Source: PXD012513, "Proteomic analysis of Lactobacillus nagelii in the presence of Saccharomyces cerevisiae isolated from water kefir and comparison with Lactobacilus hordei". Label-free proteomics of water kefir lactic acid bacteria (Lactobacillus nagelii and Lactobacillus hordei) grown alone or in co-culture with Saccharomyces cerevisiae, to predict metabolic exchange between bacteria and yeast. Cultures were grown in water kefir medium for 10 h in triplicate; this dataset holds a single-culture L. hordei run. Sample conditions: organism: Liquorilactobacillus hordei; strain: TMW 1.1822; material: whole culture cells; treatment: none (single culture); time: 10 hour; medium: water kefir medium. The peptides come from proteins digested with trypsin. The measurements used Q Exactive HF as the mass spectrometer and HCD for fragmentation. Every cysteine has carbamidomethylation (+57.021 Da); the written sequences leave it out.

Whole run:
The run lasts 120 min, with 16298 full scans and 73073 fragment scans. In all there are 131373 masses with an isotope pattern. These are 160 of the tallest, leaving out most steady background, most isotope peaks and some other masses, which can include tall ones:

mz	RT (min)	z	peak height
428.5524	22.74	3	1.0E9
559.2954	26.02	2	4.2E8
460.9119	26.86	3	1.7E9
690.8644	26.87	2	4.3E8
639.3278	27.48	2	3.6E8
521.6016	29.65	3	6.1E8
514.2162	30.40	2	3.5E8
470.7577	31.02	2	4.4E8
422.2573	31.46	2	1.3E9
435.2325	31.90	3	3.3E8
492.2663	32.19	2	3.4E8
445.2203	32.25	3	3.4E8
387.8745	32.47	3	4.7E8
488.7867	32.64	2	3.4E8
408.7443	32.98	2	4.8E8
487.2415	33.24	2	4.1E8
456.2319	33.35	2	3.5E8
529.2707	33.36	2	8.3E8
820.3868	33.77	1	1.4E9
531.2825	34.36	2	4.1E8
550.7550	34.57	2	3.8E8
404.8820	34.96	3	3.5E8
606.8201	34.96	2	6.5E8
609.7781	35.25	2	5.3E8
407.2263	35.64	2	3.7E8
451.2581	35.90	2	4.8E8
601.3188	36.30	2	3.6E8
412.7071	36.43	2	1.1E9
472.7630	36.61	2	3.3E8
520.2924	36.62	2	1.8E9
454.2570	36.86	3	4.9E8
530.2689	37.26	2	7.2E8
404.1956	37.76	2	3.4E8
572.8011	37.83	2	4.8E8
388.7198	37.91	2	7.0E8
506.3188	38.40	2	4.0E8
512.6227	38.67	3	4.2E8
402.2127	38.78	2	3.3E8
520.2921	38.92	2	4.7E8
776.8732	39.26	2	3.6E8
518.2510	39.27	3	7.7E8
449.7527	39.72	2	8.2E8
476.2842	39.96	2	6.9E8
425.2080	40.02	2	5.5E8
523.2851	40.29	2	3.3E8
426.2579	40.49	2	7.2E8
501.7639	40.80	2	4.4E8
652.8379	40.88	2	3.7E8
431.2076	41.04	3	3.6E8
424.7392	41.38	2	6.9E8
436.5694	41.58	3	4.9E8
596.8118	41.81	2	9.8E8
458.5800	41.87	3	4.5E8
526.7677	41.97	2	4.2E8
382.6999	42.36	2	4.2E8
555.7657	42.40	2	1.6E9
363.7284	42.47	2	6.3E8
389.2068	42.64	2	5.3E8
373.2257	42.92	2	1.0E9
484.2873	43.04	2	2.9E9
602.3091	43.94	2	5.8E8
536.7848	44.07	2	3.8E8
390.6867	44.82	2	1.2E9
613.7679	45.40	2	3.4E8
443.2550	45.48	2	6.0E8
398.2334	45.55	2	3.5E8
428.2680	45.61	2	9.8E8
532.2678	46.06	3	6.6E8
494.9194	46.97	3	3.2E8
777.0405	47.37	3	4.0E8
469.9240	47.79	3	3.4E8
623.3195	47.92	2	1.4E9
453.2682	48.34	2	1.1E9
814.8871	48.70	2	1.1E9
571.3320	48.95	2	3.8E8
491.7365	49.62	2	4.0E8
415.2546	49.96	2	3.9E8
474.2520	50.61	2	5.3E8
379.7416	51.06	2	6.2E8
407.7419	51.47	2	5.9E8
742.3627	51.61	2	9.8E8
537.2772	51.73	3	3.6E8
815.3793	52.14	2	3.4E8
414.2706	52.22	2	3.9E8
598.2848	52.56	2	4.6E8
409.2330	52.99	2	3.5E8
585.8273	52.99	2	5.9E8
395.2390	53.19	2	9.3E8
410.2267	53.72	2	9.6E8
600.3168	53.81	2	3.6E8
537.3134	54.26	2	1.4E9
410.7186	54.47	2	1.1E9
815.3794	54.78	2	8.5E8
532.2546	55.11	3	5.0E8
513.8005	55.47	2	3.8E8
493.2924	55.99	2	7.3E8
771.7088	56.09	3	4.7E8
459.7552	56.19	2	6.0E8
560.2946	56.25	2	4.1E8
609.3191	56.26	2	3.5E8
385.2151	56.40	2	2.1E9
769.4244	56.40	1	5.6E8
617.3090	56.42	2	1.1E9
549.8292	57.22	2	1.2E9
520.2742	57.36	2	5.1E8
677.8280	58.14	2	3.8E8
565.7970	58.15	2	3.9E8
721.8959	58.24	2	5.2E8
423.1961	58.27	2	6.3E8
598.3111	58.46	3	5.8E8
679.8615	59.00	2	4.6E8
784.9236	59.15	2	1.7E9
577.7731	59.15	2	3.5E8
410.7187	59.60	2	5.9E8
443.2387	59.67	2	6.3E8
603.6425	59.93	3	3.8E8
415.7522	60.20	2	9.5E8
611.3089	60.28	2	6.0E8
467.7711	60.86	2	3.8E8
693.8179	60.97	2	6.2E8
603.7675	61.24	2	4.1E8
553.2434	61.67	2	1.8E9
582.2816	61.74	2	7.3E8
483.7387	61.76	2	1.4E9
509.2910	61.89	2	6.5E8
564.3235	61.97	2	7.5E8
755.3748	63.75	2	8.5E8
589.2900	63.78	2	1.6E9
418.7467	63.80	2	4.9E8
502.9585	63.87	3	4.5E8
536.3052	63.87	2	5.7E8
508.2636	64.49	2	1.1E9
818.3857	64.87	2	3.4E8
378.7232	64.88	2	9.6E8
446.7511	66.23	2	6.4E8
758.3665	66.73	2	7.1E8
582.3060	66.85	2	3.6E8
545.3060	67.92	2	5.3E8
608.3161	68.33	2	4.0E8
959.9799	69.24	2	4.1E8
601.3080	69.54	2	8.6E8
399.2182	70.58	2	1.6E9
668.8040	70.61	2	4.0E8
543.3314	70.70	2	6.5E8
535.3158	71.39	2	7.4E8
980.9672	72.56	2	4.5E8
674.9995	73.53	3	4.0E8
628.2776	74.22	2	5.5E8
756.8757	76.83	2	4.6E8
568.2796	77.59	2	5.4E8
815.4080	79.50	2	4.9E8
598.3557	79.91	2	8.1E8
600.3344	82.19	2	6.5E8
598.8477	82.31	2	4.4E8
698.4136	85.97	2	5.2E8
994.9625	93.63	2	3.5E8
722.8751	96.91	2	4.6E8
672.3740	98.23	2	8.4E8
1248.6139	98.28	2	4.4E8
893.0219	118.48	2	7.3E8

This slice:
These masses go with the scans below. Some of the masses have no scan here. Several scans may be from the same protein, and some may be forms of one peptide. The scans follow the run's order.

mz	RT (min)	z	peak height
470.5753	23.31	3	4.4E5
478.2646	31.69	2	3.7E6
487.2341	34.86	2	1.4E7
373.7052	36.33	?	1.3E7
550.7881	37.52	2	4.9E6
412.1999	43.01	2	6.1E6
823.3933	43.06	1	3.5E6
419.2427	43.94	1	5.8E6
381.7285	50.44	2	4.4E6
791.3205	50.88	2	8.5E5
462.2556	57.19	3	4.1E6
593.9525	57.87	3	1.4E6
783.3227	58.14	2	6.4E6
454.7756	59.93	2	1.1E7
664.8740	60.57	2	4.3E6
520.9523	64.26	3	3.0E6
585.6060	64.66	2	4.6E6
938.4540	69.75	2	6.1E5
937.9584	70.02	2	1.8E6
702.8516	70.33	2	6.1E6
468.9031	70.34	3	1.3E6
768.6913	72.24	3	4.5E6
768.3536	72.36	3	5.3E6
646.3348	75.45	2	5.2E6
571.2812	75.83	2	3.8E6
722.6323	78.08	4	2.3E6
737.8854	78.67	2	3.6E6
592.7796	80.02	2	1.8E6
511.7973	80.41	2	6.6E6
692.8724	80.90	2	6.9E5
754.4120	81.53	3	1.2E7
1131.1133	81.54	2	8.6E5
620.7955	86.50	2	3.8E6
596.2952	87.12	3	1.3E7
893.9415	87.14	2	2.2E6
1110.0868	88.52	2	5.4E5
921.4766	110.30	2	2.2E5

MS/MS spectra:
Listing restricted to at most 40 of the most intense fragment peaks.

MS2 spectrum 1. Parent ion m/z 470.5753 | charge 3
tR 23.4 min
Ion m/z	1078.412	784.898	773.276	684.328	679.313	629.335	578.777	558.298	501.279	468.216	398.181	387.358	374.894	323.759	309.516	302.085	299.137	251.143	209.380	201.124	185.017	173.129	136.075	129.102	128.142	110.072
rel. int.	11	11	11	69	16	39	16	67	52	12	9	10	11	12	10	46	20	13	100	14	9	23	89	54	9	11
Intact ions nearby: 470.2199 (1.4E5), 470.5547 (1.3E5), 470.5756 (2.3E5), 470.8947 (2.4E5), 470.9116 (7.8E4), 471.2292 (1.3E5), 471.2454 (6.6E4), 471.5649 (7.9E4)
Leading candidate: unknown

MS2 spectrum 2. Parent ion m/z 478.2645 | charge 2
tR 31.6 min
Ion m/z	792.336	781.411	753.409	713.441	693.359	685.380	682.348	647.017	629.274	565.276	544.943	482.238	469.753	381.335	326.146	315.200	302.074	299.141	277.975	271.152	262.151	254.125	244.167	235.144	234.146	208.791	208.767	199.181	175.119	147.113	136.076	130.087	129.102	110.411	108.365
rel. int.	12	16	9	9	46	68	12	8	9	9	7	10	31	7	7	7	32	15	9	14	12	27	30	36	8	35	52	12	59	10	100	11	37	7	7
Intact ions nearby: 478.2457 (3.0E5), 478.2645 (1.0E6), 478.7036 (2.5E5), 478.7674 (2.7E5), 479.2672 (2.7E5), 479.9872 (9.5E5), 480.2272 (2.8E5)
Leading candidate: no peptide assigned

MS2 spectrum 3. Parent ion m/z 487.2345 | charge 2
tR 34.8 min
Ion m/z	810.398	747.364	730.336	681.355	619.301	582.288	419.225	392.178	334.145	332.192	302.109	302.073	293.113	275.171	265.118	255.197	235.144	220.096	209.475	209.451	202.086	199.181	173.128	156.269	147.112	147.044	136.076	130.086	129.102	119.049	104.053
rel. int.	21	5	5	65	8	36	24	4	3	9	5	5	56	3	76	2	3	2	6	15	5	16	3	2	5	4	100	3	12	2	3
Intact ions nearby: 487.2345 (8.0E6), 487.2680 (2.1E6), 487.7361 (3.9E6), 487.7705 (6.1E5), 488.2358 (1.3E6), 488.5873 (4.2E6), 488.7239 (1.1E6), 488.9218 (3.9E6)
Leading candidate: YEVYSGQK
ID confidence: high, 99%
From: Aldehyde-alcohol dehydrogenase (BSQ49_09535, A0A3Q8CY04, Liquorilactobacillus hordei)
Fragment assignments:
129.102: y1-18
130.086: y1-17
136.076: immonium Y
147.112: y1
265.118: a2
275.171: y2
293.113: b2
332.192: y3
392.178: b3
419.225: y4
582.288: y5
681.355: y6
810.398: y7

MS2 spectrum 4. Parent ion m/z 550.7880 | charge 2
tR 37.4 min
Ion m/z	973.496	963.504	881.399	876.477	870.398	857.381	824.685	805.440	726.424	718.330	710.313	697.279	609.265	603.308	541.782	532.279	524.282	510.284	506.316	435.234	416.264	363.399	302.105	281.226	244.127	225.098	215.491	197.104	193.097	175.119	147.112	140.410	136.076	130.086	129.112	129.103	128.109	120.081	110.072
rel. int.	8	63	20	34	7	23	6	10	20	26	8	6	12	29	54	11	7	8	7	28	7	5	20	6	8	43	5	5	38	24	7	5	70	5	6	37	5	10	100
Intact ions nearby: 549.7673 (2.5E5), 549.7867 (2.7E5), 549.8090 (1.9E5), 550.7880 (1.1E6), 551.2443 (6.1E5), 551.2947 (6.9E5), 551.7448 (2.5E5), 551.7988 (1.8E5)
Leading candidate: HSATSSLLER
ID confidence: fairly high, 90%
From: UvrABC system protein B (uvrB, A0A3Q8CJX6, Liquorilactobacillus hordei)
Fragment assignments:
110.072: immonium H
129.112: immonium R
175.119: y1
197.104: a2
225.098: b2
541.782: parent-18^2
805.440: y7
876.477: y8
963.504: y9

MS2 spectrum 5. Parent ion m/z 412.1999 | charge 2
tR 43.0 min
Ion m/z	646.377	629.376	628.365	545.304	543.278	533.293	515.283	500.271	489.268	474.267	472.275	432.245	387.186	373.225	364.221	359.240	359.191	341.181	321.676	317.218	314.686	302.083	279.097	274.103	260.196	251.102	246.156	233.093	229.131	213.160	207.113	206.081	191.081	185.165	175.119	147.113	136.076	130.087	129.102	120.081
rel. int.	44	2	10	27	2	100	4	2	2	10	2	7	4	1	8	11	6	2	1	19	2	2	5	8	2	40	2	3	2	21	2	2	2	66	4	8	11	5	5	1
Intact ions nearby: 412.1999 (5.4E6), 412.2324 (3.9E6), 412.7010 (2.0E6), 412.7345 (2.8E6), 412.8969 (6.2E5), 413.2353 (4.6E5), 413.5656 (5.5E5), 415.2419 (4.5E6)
Leading candidate: DYADIAR
ID confidence: high, 99%
From: Aldehyde-alcohol dehydrogenase (BSQ49_09535, A0A3Q8CY04, Liquorilactobacillus hordei)
Fragment assignments:
136.076: immonium Y
175.119: y1
229.131: y2-17
246.156: y2
251.102: a2
279.097: b2
359.240: y3
474.267: y4
545.304: y5

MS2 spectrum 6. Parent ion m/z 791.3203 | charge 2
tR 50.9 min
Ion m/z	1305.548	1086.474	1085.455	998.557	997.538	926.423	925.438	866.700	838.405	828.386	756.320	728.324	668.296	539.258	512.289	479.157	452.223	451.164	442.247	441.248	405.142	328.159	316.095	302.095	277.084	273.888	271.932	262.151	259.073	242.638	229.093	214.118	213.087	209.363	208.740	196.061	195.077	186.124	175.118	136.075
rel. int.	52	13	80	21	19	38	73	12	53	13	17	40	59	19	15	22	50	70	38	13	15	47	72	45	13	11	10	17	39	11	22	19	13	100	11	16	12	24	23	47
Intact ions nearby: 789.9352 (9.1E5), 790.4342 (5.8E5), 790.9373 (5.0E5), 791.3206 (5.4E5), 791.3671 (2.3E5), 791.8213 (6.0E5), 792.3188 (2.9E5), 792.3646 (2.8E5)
Leading candidate: EM[+15.9949]GYCSGIENYSR
ID confidence: high, 99%
From: UvrABC system protein B (uvrB, A0A3Q8CJX6, Liquorilactobacillus hordei)
Fragment assignments:
136.075: immonium Y
175.118: y1
213.087: b2-64
259.073: b2-18
262.151: y2
277.084: b2
316.095: b3-18
479.157: b4-18
539.258: y4
668.296: y5
838.405: y7
925.438: y8
1085.455: y9
1305.548: y11

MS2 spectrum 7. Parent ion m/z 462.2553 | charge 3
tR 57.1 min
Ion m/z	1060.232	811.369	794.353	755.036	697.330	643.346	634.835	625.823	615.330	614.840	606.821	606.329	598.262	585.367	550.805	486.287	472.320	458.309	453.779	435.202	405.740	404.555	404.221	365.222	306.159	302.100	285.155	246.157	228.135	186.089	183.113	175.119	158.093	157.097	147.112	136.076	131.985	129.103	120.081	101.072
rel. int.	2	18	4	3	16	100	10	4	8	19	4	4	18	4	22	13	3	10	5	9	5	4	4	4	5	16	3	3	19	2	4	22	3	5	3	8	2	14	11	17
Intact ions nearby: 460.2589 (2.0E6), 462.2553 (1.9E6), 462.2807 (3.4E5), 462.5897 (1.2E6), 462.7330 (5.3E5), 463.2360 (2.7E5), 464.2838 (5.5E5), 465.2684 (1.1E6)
Leading candidate: VGQELERDGLLR
ID confidence: high, 99%
From: UvrABC system protein B (uvrB, A0A3Q8CJX6, Liquorilactobacillus hordei)
Fragment assignments:
101.072: immonium Q
129.103: a2
157.097: b2
158.093: y1-17
175.119: y1
186.089: int GQ
285.155: b3
365.222: y6^2
458.309: y4
486.287: y8^2
550.805: y9^2
606.329: y10-17^2
614.840: y10^2
634.835: y11-17^2
643.346: y11^2

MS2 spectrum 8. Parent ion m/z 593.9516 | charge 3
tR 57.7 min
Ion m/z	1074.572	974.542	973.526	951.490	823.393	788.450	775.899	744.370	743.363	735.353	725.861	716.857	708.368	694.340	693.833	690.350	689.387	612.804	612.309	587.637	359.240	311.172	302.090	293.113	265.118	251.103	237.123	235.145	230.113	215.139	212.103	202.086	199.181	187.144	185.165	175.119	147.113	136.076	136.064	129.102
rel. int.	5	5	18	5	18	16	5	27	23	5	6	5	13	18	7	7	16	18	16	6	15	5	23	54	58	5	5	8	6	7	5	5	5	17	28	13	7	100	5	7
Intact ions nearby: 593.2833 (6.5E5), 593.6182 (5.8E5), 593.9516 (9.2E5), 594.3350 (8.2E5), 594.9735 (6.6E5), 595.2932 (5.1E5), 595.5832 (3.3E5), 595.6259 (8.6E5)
Leading candidate: YEVYSGQKDYADIAR at M+2
ID confidence: high, 99%
From: Aldehyde-alcohol dehydrogenase (BSQ49_09535, A0A3Q8CY04, Liquorilactobacillus hordei)
Fragment assignments:
136.076: immonium Y
175.119: y1
251.103: int YS
265.118: a2
293.113: b2
359.240: y3
612.309: y11^2
690.350: y6-18
693.833: y12^2
694.340: y12^2 isotope
708.368: y6
743.363: y13^2
823.393: y7
951.490: y8

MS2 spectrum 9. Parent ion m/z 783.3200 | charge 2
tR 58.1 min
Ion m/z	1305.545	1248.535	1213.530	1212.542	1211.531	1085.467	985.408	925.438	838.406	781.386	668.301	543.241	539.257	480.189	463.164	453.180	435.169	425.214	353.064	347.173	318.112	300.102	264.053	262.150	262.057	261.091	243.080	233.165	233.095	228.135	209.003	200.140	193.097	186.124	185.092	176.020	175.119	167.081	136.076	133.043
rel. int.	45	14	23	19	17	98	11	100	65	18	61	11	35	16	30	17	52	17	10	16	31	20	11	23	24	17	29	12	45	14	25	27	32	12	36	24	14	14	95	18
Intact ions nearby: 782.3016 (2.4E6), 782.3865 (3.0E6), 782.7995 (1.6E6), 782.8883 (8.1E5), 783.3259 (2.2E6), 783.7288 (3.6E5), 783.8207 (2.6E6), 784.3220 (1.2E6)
Relative to scan 6, this peptide measures about 16.00 Da lighter. Recurring here: scan 6's y1, y2, y4, y5, y7, y8, y9 and y11. Shifted by that mass: that scan's b2 to 261.091.
Leading candidate: EMGYCSGIENYSR
ID confidence: high, 99%
From: UvrABC system protein B (uvrB, A0A3Q8CJX6, Liquorilactobacillus hordei)
Fragment assignments:
133.043: immonium C(cam)
136.076: immonium Y
175.119: y1
233.095: a2
243.080: b2-18
261.091: b2
262.150: y2
300.102: b3-18
318.112: b3
425.214: y3
463.164: b4-18
539.257: y4
543.241: y9^2
668.301: y5
781.386: y6
838.406: y7
925.438: y8
1085.467: y9
1248.535: y10
1305.545: y11

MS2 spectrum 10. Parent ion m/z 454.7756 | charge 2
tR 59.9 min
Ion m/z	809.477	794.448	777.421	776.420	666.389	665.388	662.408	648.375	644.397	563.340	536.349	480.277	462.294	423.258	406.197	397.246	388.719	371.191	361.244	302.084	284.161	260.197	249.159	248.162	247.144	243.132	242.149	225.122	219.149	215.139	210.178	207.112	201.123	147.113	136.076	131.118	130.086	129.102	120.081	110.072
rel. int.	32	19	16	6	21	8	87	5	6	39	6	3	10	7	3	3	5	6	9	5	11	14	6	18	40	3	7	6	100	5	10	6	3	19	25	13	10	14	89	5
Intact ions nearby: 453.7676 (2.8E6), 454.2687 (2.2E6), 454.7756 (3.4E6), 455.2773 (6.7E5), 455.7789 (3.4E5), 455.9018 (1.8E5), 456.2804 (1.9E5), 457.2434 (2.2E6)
Leading candidate: VFVTTLTK
ID confidence: high, 99%
From: UvrABC system protein B (uvrB, A0A3Q8CJX6, Liquorilactobacillus hordei)
Fragment assignments:
120.081: immonium F
129.102: y1-18
130.086: y1-17
147.113: y1
201.123: int VT
215.139: int TL
219.149: a2
247.144: b2
248.162: y2
361.244: y3
462.294: y4
563.340: y5
644.397: y6-18
662.408: y6
809.477: y7
Probably co-isolated: IQELYLK, charge 2, m/z 453.77; its peaks: b2 242.149, y2 260.197, b3 371.191, y3 423.258, y4 536.349, y5 665.388

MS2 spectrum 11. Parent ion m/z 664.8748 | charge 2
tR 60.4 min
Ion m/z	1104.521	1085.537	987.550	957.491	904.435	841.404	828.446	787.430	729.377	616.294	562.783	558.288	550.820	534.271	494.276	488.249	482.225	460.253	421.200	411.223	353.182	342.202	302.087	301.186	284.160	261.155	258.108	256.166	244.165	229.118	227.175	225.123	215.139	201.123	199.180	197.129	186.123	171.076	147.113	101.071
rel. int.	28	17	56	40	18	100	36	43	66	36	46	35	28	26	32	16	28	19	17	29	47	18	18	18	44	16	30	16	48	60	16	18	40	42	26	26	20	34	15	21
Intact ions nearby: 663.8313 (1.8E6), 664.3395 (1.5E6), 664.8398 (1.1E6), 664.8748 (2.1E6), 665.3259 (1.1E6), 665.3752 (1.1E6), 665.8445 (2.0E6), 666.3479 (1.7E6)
Leading candidate: DLISITKPAEGGK
ID confidence: high, 99%
From: UvrABC system protein B (uvrB, A0A3Q8CJX6, Liquorilactobacillus hordei)
Fragment assignments:
147.113: y1
186.123: y2-18
201.123: a2
229.118: b2
258.108: int AEG
261.155: y3
342.202: b3
411.223: b4-18
494.276: y10^2
550.820: y11^2
558.288: y6
787.430: y8
987.550: y10
Probably co-isolated: ELQEVLNEEPK, charge 2, m/z 664.34; its peaks: y2 244.165, y5 616.294, y6 729.377, y7 828.446, y8 957.491

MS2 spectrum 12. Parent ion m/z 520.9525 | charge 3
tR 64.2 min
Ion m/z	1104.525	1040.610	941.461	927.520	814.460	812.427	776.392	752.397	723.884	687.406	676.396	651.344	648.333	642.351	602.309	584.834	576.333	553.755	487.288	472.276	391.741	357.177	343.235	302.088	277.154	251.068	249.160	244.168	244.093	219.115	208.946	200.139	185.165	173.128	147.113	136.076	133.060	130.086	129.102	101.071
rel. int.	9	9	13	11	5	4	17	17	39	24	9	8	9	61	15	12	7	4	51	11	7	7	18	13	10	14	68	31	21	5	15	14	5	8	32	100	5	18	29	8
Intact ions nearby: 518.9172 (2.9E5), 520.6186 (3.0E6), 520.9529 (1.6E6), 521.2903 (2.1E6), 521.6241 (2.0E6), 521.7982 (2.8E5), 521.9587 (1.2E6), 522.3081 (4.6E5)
Leading candidate: LYDQLALRDEPVK at M+1
ID confidence: high, 99%
From: Aldehyde-alcohol dehydrogenase (BSQ49_09535, A0A3Q8CY04, Liquorilactobacillus hordei)
Fragment assignments:
101.071: immonium Q
129.102: y1-18
130.086: y1-17
136.076: immonium Y
147.113: y1
244.093: int DQ
249.160: a2
277.154: b2
343.235: y3
357.177: int DQL
472.276: y4
584.834: y10^2
642.351: y11^2
723.884: y12^2
927.520: y8
1040.610: y9

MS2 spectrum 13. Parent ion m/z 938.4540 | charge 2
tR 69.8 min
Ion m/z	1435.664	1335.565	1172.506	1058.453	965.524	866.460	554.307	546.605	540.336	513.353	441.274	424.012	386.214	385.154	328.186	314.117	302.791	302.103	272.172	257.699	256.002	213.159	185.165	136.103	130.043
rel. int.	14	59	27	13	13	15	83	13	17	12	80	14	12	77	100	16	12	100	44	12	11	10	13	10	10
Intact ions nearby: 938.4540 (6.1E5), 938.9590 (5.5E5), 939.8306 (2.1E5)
Leading candidate: LVDLVYNDQCTPANPR at M+1
ID confidence: high, 99%
From: Aldehyde-alcohol dehydrogenase (BSQ49_09535, A0A3Q8CY04, Liquorilactobacillus hordei)
Fragment assignments:
185.165: a2
213.159: b2
272.172: y2
328.186: b3
386.214: y3
441.274: b4
540.336: b5
554.307: y5
1058.453: y9
1172.506: y10
1335.565: y11

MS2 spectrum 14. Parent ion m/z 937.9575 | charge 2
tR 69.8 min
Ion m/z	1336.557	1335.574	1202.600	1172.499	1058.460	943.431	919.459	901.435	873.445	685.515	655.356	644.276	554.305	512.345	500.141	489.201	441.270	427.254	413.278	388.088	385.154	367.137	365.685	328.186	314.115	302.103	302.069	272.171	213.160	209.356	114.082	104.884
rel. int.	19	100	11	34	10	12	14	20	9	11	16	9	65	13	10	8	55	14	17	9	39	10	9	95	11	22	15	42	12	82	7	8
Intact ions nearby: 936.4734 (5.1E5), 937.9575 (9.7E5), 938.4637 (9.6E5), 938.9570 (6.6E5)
Leading candidate: LVDLVYNDQCTPANPR
ID confidence: high, 99%
From: Aldehyde-alcohol dehydrogenase (BSQ49_09535, A0A3Q8CY04, Liquorilactobacillus hordei)
Fragment assignments:
213.160: b2
272.171: y2
328.186: b3
413.278: a4
427.254: int VDLV
441.270: b4
554.305: y5
655.356: y6
943.431: y8
1058.460: y9
1172.499: y10
1335.574: y11

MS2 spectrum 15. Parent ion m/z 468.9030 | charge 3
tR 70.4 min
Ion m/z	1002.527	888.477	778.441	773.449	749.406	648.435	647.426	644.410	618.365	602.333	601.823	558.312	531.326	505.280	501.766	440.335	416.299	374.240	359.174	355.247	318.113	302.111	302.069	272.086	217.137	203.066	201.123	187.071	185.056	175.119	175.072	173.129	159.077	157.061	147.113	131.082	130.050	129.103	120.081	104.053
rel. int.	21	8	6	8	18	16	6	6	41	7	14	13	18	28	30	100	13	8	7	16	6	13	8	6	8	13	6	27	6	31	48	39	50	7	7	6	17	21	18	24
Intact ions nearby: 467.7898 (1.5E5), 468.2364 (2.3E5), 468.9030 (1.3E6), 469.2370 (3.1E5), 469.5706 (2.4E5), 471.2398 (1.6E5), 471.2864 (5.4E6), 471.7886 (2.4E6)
Leading candidate: DSSINDEIDKLR
ID confidence: high, 99%
From: UvrABC system protein B (uvrB, A0A3Q8CJX6, Liquorilactobacillus hordei)
Fragment assignments:
175.072: a2
175.119: y1
185.056: b2-18
203.066: b2
272.086: b3-18
416.299: y3
501.766: y8^2
531.326: y4
558.312: y9^2
601.823: y10^2
644.410: y5
773.449: y6
888.477: y7
1002.527: y8
Probably co-isolated: DAMIMNLK, charge 2, m/z 468.24; its peaks: y1 147.113, b2 187.071, b3 318.113, y3 374.240, y4 505.280, y5 618.365, y6 749.406

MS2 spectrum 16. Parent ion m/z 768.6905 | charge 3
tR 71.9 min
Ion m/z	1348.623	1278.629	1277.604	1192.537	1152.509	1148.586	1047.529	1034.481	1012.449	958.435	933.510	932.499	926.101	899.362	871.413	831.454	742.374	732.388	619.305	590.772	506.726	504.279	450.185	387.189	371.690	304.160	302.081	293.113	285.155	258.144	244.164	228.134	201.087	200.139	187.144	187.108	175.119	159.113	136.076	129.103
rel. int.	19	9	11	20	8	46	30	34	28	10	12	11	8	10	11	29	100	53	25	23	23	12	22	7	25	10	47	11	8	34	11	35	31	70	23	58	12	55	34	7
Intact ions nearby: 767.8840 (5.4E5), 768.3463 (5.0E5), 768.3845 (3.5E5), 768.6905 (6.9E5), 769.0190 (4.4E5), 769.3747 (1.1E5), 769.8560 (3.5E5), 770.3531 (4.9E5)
Leading candidate: QDNHQFELVSAYEPTGDQPK at M+1
ID confidence: fairly high, 90%
From: UvrABC system protein B (uvrB, A0A3Q8CJX6, Liquorilactobacillus hordei)
Fragment assignments:
129.103: y1-18
136.076: immonium Y
244.164: y2
258.144: int VSA
371.690: y7^2
450.185: b7^2
506.726: b8^2
590.772: b10-18^2
742.374: y7
871.413: y8
899.362: b7
1012.449: b8
1034.481: y9
1192.537: y11

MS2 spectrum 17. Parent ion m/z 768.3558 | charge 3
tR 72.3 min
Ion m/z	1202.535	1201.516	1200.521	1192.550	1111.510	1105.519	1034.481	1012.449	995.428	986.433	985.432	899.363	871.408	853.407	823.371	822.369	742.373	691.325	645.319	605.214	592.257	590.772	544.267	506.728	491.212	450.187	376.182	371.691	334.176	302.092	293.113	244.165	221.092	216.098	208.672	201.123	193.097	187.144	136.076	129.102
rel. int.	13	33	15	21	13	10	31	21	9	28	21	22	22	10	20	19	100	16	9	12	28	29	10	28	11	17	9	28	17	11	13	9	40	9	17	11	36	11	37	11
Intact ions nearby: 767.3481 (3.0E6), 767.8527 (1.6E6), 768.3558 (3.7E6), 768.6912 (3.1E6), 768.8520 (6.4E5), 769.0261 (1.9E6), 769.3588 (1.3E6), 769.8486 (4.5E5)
Leading candidate: QDNHQFELVSAYEPTGDQPK
ID confidence: high, 99%
From: UvrABC system protein B (uvrB, A0A3Q8CJX6, Liquorilactobacillus hordei)
Fragment assignments:
129.102: y1-18
136.076: immonium Y
216.098: a2
244.165: y2
293.113: int YE
371.691: y7^2
450.187: b7^2
506.728: b8^2
544.267: y5
590.772: b10-18^2
645.319: y6
742.373: y7
853.407: y8-18
871.408: y8
899.363: b7
995.428: b8-17
1012.449: b8
1034.481: y9
1105.519: y10
1111.510: b9
1192.550: y11
Probably co-isolated: GYLSQYMVTDNDK, charge 2, m/z 767.35; its peaks: b2 221.092, b3 334.176, y3 376.182, y4 491.212, y5 592.257, y6 691.325, y7 822.369, y8 985.432, y10 1200.521

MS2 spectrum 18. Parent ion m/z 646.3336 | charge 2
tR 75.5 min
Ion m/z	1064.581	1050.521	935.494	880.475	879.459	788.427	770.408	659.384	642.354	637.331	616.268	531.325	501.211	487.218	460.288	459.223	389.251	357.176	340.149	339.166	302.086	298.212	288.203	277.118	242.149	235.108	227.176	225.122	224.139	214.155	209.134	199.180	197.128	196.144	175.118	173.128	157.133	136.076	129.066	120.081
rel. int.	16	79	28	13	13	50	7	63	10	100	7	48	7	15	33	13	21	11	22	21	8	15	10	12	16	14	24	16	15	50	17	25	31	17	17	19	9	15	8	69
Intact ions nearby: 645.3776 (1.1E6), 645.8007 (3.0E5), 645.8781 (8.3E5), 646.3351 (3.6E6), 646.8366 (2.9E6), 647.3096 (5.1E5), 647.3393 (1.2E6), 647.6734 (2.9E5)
Leading candidate: QLDFEQAATLR
ID confidence: high, 99%
From: UvrABC system protein B (uvrB, A0A3Q8CJX6, Liquorilactobacillus hordei)
Fragment assignments:
120.081: immonium F
175.118: y1
214.155: a2
224.139: b2-18
225.122: b2-17
242.149: b2
277.118: int FE
288.203: y2
339.166: b3-18
340.149: b3-17
357.176: b3
389.251: y3
460.288: y4
487.218: b4-17
531.325: y5
637.331: parent-18^2
642.354: y6-17
659.384: y6
770.408: y7-18
788.427: y7
935.494: y8
1050.521: y9

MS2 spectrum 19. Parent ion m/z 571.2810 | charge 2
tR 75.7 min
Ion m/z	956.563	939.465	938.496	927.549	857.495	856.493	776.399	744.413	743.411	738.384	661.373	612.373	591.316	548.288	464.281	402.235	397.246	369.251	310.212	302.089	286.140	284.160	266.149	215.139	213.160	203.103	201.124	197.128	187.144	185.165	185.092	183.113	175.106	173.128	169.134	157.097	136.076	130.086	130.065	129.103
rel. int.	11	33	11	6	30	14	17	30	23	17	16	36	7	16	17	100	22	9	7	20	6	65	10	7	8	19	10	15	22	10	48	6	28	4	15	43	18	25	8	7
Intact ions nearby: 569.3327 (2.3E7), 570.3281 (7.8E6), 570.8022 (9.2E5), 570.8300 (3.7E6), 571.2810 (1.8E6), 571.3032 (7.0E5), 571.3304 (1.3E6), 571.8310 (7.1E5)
Leading candidate: TTYDIEMLR
ID confidence: high, 99%
From: UvrABC system protein B (uvrB, A0A3Q8CJX6, Liquorilactobacillus hordei)
Fragment assignments:
136.076: immonium Y
175.106: a2
185.092: b2-18
203.103: b2
548.288: y4
661.373: y5
776.399: y6
939.465: y7
Probably co-isolated: SPVIMPIPGTK, charge 2, m/z 570.33; its peaks: b3 284.160, b4 397.246, y4 402.235, y6 612.373, y7 743.411, y8 856.493

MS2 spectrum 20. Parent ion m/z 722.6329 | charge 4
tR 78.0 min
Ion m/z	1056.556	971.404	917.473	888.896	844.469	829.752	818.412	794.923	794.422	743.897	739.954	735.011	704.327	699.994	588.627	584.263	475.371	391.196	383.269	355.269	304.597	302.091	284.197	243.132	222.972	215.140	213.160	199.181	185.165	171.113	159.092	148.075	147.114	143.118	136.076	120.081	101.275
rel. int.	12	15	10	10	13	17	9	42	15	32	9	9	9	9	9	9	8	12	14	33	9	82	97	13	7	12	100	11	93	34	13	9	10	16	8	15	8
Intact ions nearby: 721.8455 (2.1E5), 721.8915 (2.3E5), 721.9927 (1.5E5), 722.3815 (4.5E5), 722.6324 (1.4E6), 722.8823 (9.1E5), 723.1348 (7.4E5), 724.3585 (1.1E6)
Leading candidate: LVAVPTTSGTGSEVTPYAVITDDKTHVK at M+1
ID confidence: fairly high, 90%
From: Aldehyde-alcohol dehydrogenase (BSQ49_09535, A0A3Q8CY04, Liquorilactobacillus hordei)
Fragment assignments:
136.076: immonium Y
143.118: int VA-28
147.114: y1
171.113: int VA
185.165: a2
213.160: b2
215.140: int IT
284.197: b3
355.269: a4
383.269: b4
743.897: y13^2
794.422: y14^2
794.923: y14^2 isotope
1056.556: y9

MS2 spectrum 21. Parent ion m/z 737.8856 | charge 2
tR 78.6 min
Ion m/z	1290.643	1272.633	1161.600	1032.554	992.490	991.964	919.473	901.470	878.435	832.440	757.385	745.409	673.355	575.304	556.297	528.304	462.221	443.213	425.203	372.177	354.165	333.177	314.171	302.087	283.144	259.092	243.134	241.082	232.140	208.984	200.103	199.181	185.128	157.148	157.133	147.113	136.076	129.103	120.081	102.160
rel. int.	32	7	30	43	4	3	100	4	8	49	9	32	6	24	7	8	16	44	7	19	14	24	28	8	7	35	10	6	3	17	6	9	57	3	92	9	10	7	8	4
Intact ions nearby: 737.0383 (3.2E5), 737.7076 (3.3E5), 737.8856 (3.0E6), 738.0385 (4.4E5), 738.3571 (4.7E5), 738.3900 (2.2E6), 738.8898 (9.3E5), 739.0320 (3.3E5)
Leading candidate: AIEELSSGILEGEK
ID confidence: high, 99%
From: UvrABC system protein B (uvrB, A0A3Q8CJX6, Liquorilactobacillus hordei)
Fragment assignments:
129.103: y1-18
147.113: y1
157.133: a2
185.128: b2
241.082: int EE-18
243.134: int IE
259.092: int EE
314.171: b3
333.177: y3
354.165: int IEE-18
372.177: int IEE
425.203: b4-18
443.213: b4
462.221: y4
528.304: a5
556.297: b5
575.304: y5
745.409: y7
832.440: y8
901.470: y9-18
919.473: y9
1032.554: y10
1161.600: y11
1272.633: y12-18
1290.643: y12

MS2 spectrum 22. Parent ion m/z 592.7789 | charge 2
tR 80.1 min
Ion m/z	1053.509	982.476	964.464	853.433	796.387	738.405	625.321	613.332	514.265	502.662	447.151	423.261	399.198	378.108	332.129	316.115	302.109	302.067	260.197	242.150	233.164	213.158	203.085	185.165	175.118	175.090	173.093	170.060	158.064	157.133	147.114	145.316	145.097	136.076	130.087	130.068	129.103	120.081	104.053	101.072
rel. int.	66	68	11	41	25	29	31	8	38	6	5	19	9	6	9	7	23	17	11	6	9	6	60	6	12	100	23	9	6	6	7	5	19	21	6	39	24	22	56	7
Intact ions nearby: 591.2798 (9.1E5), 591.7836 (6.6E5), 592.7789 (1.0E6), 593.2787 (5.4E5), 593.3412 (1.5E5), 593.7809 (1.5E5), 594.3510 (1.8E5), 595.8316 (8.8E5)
Leading candidate: MAEDLSDYLK
ID confidence: high, 99%
From: UvrABC system protein B (uvrB, A0A3Q8CJX6, Liquorilactobacillus hordei)
Fragment assignments:
104.053: immonium M
129.103: y1-18
130.087: y1-17
136.076: immonium Y
147.114: y1
175.090: a2
203.085: b2
260.197: y2
316.115: int AED
332.129: b3
423.261: y3
447.151: b4
625.321: y5
738.405: y6
853.433: y7
964.464: y8-18
982.476: y8
1053.509: y9

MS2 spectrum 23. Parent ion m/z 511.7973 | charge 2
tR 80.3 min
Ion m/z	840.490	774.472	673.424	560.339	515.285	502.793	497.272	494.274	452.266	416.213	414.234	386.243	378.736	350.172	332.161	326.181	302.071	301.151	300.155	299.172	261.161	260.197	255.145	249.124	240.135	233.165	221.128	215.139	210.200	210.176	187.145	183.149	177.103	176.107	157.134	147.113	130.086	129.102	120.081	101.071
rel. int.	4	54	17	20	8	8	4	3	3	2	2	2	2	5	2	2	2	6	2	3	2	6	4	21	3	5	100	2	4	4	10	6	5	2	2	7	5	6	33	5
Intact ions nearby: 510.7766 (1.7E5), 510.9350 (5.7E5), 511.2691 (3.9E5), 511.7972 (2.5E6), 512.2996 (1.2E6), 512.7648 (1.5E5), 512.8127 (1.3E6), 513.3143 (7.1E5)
Leading candidate: TFTISNVIK
ID confidence: high, 99%
From: UvrABC system protein B (uvrB, A0A3Q8CJX6, Liquorilactobacillus hordei)
Fragment assignments:
120.081: immonium F
129.102: y1-18
130.086: y1-17
147.113: y1
187.145: int TI-28
215.139: int TI
221.128: a2
249.124: b2
260.197: y2
301.151: int SNV
332.161: b3-18
350.172: b3
378.736: y7-18^2
414.234: int ISNV
416.213: int TISN
452.266: y8-18^2
502.793: parent-18^2
560.339: y5
673.424: y6
774.472: y7

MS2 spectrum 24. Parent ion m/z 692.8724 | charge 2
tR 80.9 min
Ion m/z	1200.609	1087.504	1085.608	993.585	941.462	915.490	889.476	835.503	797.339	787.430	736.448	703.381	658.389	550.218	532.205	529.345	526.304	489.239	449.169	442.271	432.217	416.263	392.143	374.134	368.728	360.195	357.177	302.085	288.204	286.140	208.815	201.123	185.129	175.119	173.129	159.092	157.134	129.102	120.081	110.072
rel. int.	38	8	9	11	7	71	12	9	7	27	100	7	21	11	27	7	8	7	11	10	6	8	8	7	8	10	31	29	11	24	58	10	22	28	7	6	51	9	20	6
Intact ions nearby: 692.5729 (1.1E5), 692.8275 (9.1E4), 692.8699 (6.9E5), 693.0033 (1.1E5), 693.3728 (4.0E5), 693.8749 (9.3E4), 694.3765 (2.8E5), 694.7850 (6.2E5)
Leading candidate: AIDGIQEELQIR
ID confidence: high, 99%
From: UvrABC system protein B (uvrB, A0A3Q8CJX6, Liquorilactobacillus hordei)
Fragment assignments:
157.134: a2
175.119: y1
185.129: b2
286.140: int IDG
288.204: y2
357.177: b4
416.263: y3
529.345: y4
658.389: y5
787.430: y6
915.490: y7
1085.608: y9

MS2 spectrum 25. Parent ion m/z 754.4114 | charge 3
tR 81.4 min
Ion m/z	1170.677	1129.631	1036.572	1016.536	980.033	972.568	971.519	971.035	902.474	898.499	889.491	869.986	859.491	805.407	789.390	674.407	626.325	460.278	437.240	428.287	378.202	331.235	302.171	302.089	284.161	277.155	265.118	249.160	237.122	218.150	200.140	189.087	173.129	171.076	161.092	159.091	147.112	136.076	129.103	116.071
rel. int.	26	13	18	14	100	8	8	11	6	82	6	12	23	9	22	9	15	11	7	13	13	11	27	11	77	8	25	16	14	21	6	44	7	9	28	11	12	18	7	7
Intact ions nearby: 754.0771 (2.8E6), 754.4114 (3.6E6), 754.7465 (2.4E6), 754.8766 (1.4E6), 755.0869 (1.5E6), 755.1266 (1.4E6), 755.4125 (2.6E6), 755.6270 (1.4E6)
Leading candidate: TSIYGTVRPDPTLGQTIEIAK at M+1
ID confidence: high, 99%
From: Aldehyde-alcohol dehydrogenase (BSQ49_09535, A0A3Q8CY04, Liquorilactobacillus hordei)
Fragment assignments:
129.103: y1-18
136.076: immonium Y
147.112: y1
161.092: a2
171.076: b2-18
189.087: b2
200.140: y2-18
218.150: y2
249.160: int IY-28
277.155: int IY
284.161: b3-18
302.171: b3
331.235: y3
460.278: y4
674.407: y6
859.491: y8
869.986: y16^2
889.491: y17-18^2
898.499: y17^2
971.035: y18-18^2
971.519: y18-17^2
972.568: y9
980.033: y18^2
1036.572: y19^2
1170.677: y11

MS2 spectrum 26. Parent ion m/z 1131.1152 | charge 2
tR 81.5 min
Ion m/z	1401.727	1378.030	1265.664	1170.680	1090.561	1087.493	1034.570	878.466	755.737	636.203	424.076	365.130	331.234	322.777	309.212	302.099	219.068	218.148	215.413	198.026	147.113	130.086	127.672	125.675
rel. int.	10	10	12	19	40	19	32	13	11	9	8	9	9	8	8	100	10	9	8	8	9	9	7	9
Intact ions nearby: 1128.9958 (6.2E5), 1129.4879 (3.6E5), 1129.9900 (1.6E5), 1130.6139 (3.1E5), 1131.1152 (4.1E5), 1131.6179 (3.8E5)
Leading candidate: TSIYGTVRPDPTLGQTIEIAK at M+1
ID confidence: fairly high, 90%
From: Aldehyde-alcohol dehydrogenase (BSQ49_09535, A0A3Q8CY04, Liquorilactobacillus hordei)
Fragment assignments:
130.086: y1-17
147.113: y1
218.148: y2
331.234: y3
878.466: b8
1090.561: b10
1170.680: y11
1401.727: b13

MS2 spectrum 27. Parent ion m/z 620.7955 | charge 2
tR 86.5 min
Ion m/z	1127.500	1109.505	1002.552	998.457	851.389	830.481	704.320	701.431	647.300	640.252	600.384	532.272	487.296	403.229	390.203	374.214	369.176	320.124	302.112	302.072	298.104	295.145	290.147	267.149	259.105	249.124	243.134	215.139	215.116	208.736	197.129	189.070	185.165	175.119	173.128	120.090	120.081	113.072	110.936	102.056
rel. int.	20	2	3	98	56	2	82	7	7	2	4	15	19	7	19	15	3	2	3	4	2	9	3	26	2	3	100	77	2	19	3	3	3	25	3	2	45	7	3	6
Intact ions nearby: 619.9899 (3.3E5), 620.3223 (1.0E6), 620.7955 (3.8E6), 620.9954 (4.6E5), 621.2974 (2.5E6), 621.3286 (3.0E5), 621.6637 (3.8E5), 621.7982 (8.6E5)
Leading candidate: IEFFGDEIDR
ID confidence: high, 99%
From: UvrABC system protein B (uvrB, A0A3Q8CJX6, Liquorilactobacillus hordei)
Fragment assignments:
102.056: immonium E
120.081: immonium F
175.119: y1
215.139: a2
243.134: b2
267.149: int FF-28
290.147: y2
295.145: int FF
320.124: int FGD
390.203: b3
403.229: y3
532.272: y4
647.300: y5
704.320: y6
851.389: y7
998.457: y8
1127.500: y9
Probably co-isolated: EADVNEKEIETLIAQR, charge 3, m/z 619.99; its peaks: y3 374.214, y4 487.296, y5 600.384, y6 701.431

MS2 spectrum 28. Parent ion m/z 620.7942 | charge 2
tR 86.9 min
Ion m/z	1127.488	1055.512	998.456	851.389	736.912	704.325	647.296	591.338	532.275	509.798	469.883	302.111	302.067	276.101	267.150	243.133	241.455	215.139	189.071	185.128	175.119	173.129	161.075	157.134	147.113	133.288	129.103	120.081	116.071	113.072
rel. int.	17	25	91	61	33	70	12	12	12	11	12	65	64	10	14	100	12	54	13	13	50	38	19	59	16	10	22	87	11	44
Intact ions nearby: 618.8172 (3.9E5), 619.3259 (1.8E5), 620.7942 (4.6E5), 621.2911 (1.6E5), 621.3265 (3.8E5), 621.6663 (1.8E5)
The same precursor as scan 27 and at about the same time. The peaks in common include scan 27's b2, y1, y4, y5, y6, y7, y8 and y9.
Leading candidate: IEFFGDEIDR
ID confidence: high, 99%
From: UvrABC system protein B (uvrB, A0A3Q8CJX6, Liquorilactobacillus hordei)
Fragment assignments:
120.081: immonium F
175.119: y1
215.139: a2
243.133: b2
532.275: y4
647.296: y5
704.325: y6
851.389: y7
998.456: y8
1127.488: y9

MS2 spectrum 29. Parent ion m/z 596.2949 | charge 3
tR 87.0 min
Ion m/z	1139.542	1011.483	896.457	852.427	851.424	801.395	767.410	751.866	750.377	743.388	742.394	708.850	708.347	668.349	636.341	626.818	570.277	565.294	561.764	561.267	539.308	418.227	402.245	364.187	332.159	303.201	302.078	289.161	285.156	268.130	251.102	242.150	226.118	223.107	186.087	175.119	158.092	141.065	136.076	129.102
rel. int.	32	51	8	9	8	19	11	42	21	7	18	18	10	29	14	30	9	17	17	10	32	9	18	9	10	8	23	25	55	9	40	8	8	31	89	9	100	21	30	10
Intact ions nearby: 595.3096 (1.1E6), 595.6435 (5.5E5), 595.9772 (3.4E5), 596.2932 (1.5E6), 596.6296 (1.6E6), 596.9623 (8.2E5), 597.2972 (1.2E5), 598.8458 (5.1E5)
Leading candidate: NAVSYLQDEVEHINR
ID confidence: high, 99%
From: Aldehyde-alcohol dehydrogenase (BSQ49_09535, A0A3Q8CY04, Liquorilactobacillus hordei)
Fragment assignments:
136.076: immonium Y
158.092: a2
175.119: y1
186.087: b2
223.107: int SY-28
242.150: int LQ
251.102: int SY
268.130: b3-17
285.156: b3
289.161: y2
364.187: int SYL
402.245: y3
539.308: y4
561.267: y9-18^2
561.764: y9-17^2
570.277: y9^2
626.818: y10^2
668.349: y5
708.347: y11^2
751.866: y12^2
767.410: y6
801.395: y13^2
896.457: y7
1011.483: y8
1139.542: y9

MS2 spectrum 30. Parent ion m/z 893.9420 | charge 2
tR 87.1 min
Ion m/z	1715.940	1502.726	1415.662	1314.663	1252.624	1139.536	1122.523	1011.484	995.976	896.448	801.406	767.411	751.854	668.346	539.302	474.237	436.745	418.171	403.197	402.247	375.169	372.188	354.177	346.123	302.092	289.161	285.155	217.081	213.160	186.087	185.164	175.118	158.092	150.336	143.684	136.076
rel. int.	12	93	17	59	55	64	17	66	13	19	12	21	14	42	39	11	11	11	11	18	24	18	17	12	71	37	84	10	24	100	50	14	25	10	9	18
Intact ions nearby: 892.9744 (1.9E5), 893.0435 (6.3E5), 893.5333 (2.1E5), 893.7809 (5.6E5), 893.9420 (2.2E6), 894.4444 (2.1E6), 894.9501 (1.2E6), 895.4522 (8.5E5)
The same neutral mass as scan 29, in a different charge state and at about the same time. Shared peaks include that scan's y4, y5, y6, y7, y8, y9, y12^2 and y13^2.
Leading candidate: NAVSYLQDEVEHINR
ID confidence: high, 99%
From: Aldehyde-alcohol dehydrogenase (BSQ49_09535, A0A3Q8CY04, Liquorilactobacillus hordei)
Fragment assignments:
136.076: immonium Y
158.092: a2
175.118: y1
186.087: b2
285.155: b3
289.161: y2
354.177: b4-18
372.188: b4
402.247: y3
539.302: y4
668.346: y5
751.854: y12^2
767.411: y6
801.406: y13^2
896.448: y7
1011.484: y8
1122.523: y9-17
1139.536: y9
1252.624: y10
1502.726: y12

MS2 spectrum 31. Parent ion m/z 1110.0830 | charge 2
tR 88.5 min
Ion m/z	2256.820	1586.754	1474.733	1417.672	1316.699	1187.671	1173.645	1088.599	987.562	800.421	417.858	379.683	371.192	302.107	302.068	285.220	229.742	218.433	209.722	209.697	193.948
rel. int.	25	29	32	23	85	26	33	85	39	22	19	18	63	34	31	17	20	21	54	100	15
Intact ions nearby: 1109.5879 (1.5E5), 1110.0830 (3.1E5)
Leading candidate: IQELMTSVEVTPTLSANGVTK at M+1
ID confidence: fairly high, 90%
From: Aldehyde-alcohol dehydrogenase (BSQ49_09535, A0A3Q8CY04, Liquorilactobacillus hordei)
Fragment assignments:
371.192: b3
987.562: y10
1088.599: y11
1187.671: y12
1316.699: y13

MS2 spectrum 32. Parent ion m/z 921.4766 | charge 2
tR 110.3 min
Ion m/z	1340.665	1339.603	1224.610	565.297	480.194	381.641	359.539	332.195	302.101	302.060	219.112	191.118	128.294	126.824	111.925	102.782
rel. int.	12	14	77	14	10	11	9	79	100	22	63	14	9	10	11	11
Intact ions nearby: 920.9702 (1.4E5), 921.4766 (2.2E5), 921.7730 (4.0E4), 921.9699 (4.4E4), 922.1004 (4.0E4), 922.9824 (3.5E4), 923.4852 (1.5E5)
Leading candidate: AFIVADPGMVQFGFVDK at M+1
ID confidence: fairly high, 85%
From: Aldehyde-alcohol dehydrogenase (BSQ49_09535, A0A3Q8CY04, Liquorilactobacillus hordei)
Fragment assignments:
191.118: a2
219.112: b2
332.195: b3
565.297: y5
1224.610: y11

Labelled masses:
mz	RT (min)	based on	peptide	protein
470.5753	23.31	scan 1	unknown	-
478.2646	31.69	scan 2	unknown	-
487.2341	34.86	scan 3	YEVYSGQK	Aldehyde-alcohol dehydrogenase (A0A3Q8CY04)
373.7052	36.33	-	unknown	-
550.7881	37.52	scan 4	HSATSSLLER	uvrB
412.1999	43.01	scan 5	DYADIAR	Aldehyde-alcohol dehydrogenase (A0A3Q8CY04)
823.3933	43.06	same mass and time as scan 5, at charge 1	DYADIAR	Aldehyde-alcohol dehydrogenase (A0A3Q8CY04)
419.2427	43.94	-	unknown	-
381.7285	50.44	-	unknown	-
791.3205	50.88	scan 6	EM[+15.9949]GYCSGIENYSR	uvrB
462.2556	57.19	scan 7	VGQELERDGLLR	uvrB
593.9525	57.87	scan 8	YEVYSGQKDYADIAR at M+2	Aldehyde-alcohol dehydrogenase (A0A3Q8CY04)
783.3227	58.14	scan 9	EMGYCSGIENYSR	uvrB
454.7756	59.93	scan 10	VFVTTLTK	uvrB
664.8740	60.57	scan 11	DLISITKPAEGGK	uvrB
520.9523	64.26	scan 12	LYDQLALRDEPVK at M+1	Aldehyde-alcohol dehydrogenase (A0A3Q8CY04)
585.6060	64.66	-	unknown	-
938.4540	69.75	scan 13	LVDLVYNDQCTPANPR at M+1	Aldehyde-alcohol dehydrogenase (A0A3Q8CY04)
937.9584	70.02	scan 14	LVDLVYNDQCTPANPR	Aldehyde-alcohol dehydrogenase (A0A3Q8CY04)
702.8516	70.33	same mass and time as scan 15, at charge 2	DSSINDEIDKLR	uvrB
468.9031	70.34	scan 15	DSSINDEIDKLR	uvrB
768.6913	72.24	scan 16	QDNHQFELVSAYEPTGDQPK at M+1	uvrB
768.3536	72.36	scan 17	QDNHQFELVSAYEPTGDQPK	uvrB
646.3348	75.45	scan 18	QLDFEQAATLR	uvrB
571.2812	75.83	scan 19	TTYDIEMLR	uvrB
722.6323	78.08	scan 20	LVAVPTTSGTGSEVTPYAVITDDKTHVK at M+1	Aldehyde-alcohol dehydrogenase (A0A3Q8CY04)
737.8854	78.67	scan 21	AIEELSSGILEGEK	uvrB
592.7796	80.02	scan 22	MAEDLSDYLK	uvrB
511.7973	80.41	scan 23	TFTISNVIK	uvrB
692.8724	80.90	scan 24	AIDGIQEELQIR	uvrB
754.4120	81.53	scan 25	TSIYGTVRPDPTLGQTIEIAK at M+1	Aldehyde-alcohol dehydrogenase (A0A3Q8CY04)
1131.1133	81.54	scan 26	TSIYGTVRPDPTLGQTIEIAK at M+1	Aldehyde-alcohol dehydrogenase (A0A3Q8CY04)
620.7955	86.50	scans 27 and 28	IEFFGDEIDR	uvrB
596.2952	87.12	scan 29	NAVSYLQDEVEHINR	Aldehyde-alcohol dehydrogenase (A0A3Q8CY04)
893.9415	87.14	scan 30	NAVSYLQDEVEHINR	Aldehyde-alcohol dehydrogenase (A0A3Q8CY04)
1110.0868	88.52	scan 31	IQELMTSVEVTPTLSANGVTK at M+1	Aldehyde-alcohol dehydrogenase (A0A3Q8CY04)
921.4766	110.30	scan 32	AFIVADPGMVQFGFVDK at M+1	Aldehyde-alcohol dehydrogenase (A0A3Q8CY04)

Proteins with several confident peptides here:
- Scans 3, 5, 8, 12, 13, 14, 20, 25, 26, 29, 30, 31 and 32: 10 peptides of Aldehyde-alcohol dehydrogenase (BSQ49_09535, A0A3Q8CY04, Liquorilactobacillus hordei). These scans cover residues 483-548, 623-650, 802-816, 836-856 and 866-881 of its 896 residues.
- Scans 4, 6, 7, 9, 10, 11, 15, 16, 17, 18, 19, 21, 22, 23, 24, 27 and 28: 14 peptides of UvrABC system protein B (uvrB, A0A3Q8CJX6, Liquorilactobacillus hordei). These scans cover residues 5-38, 51-59, 117-138, 168-179, 219-228, 264-275, 295-316, 453-460, 462-471, 599-611 and 646-656 of its 667 residues.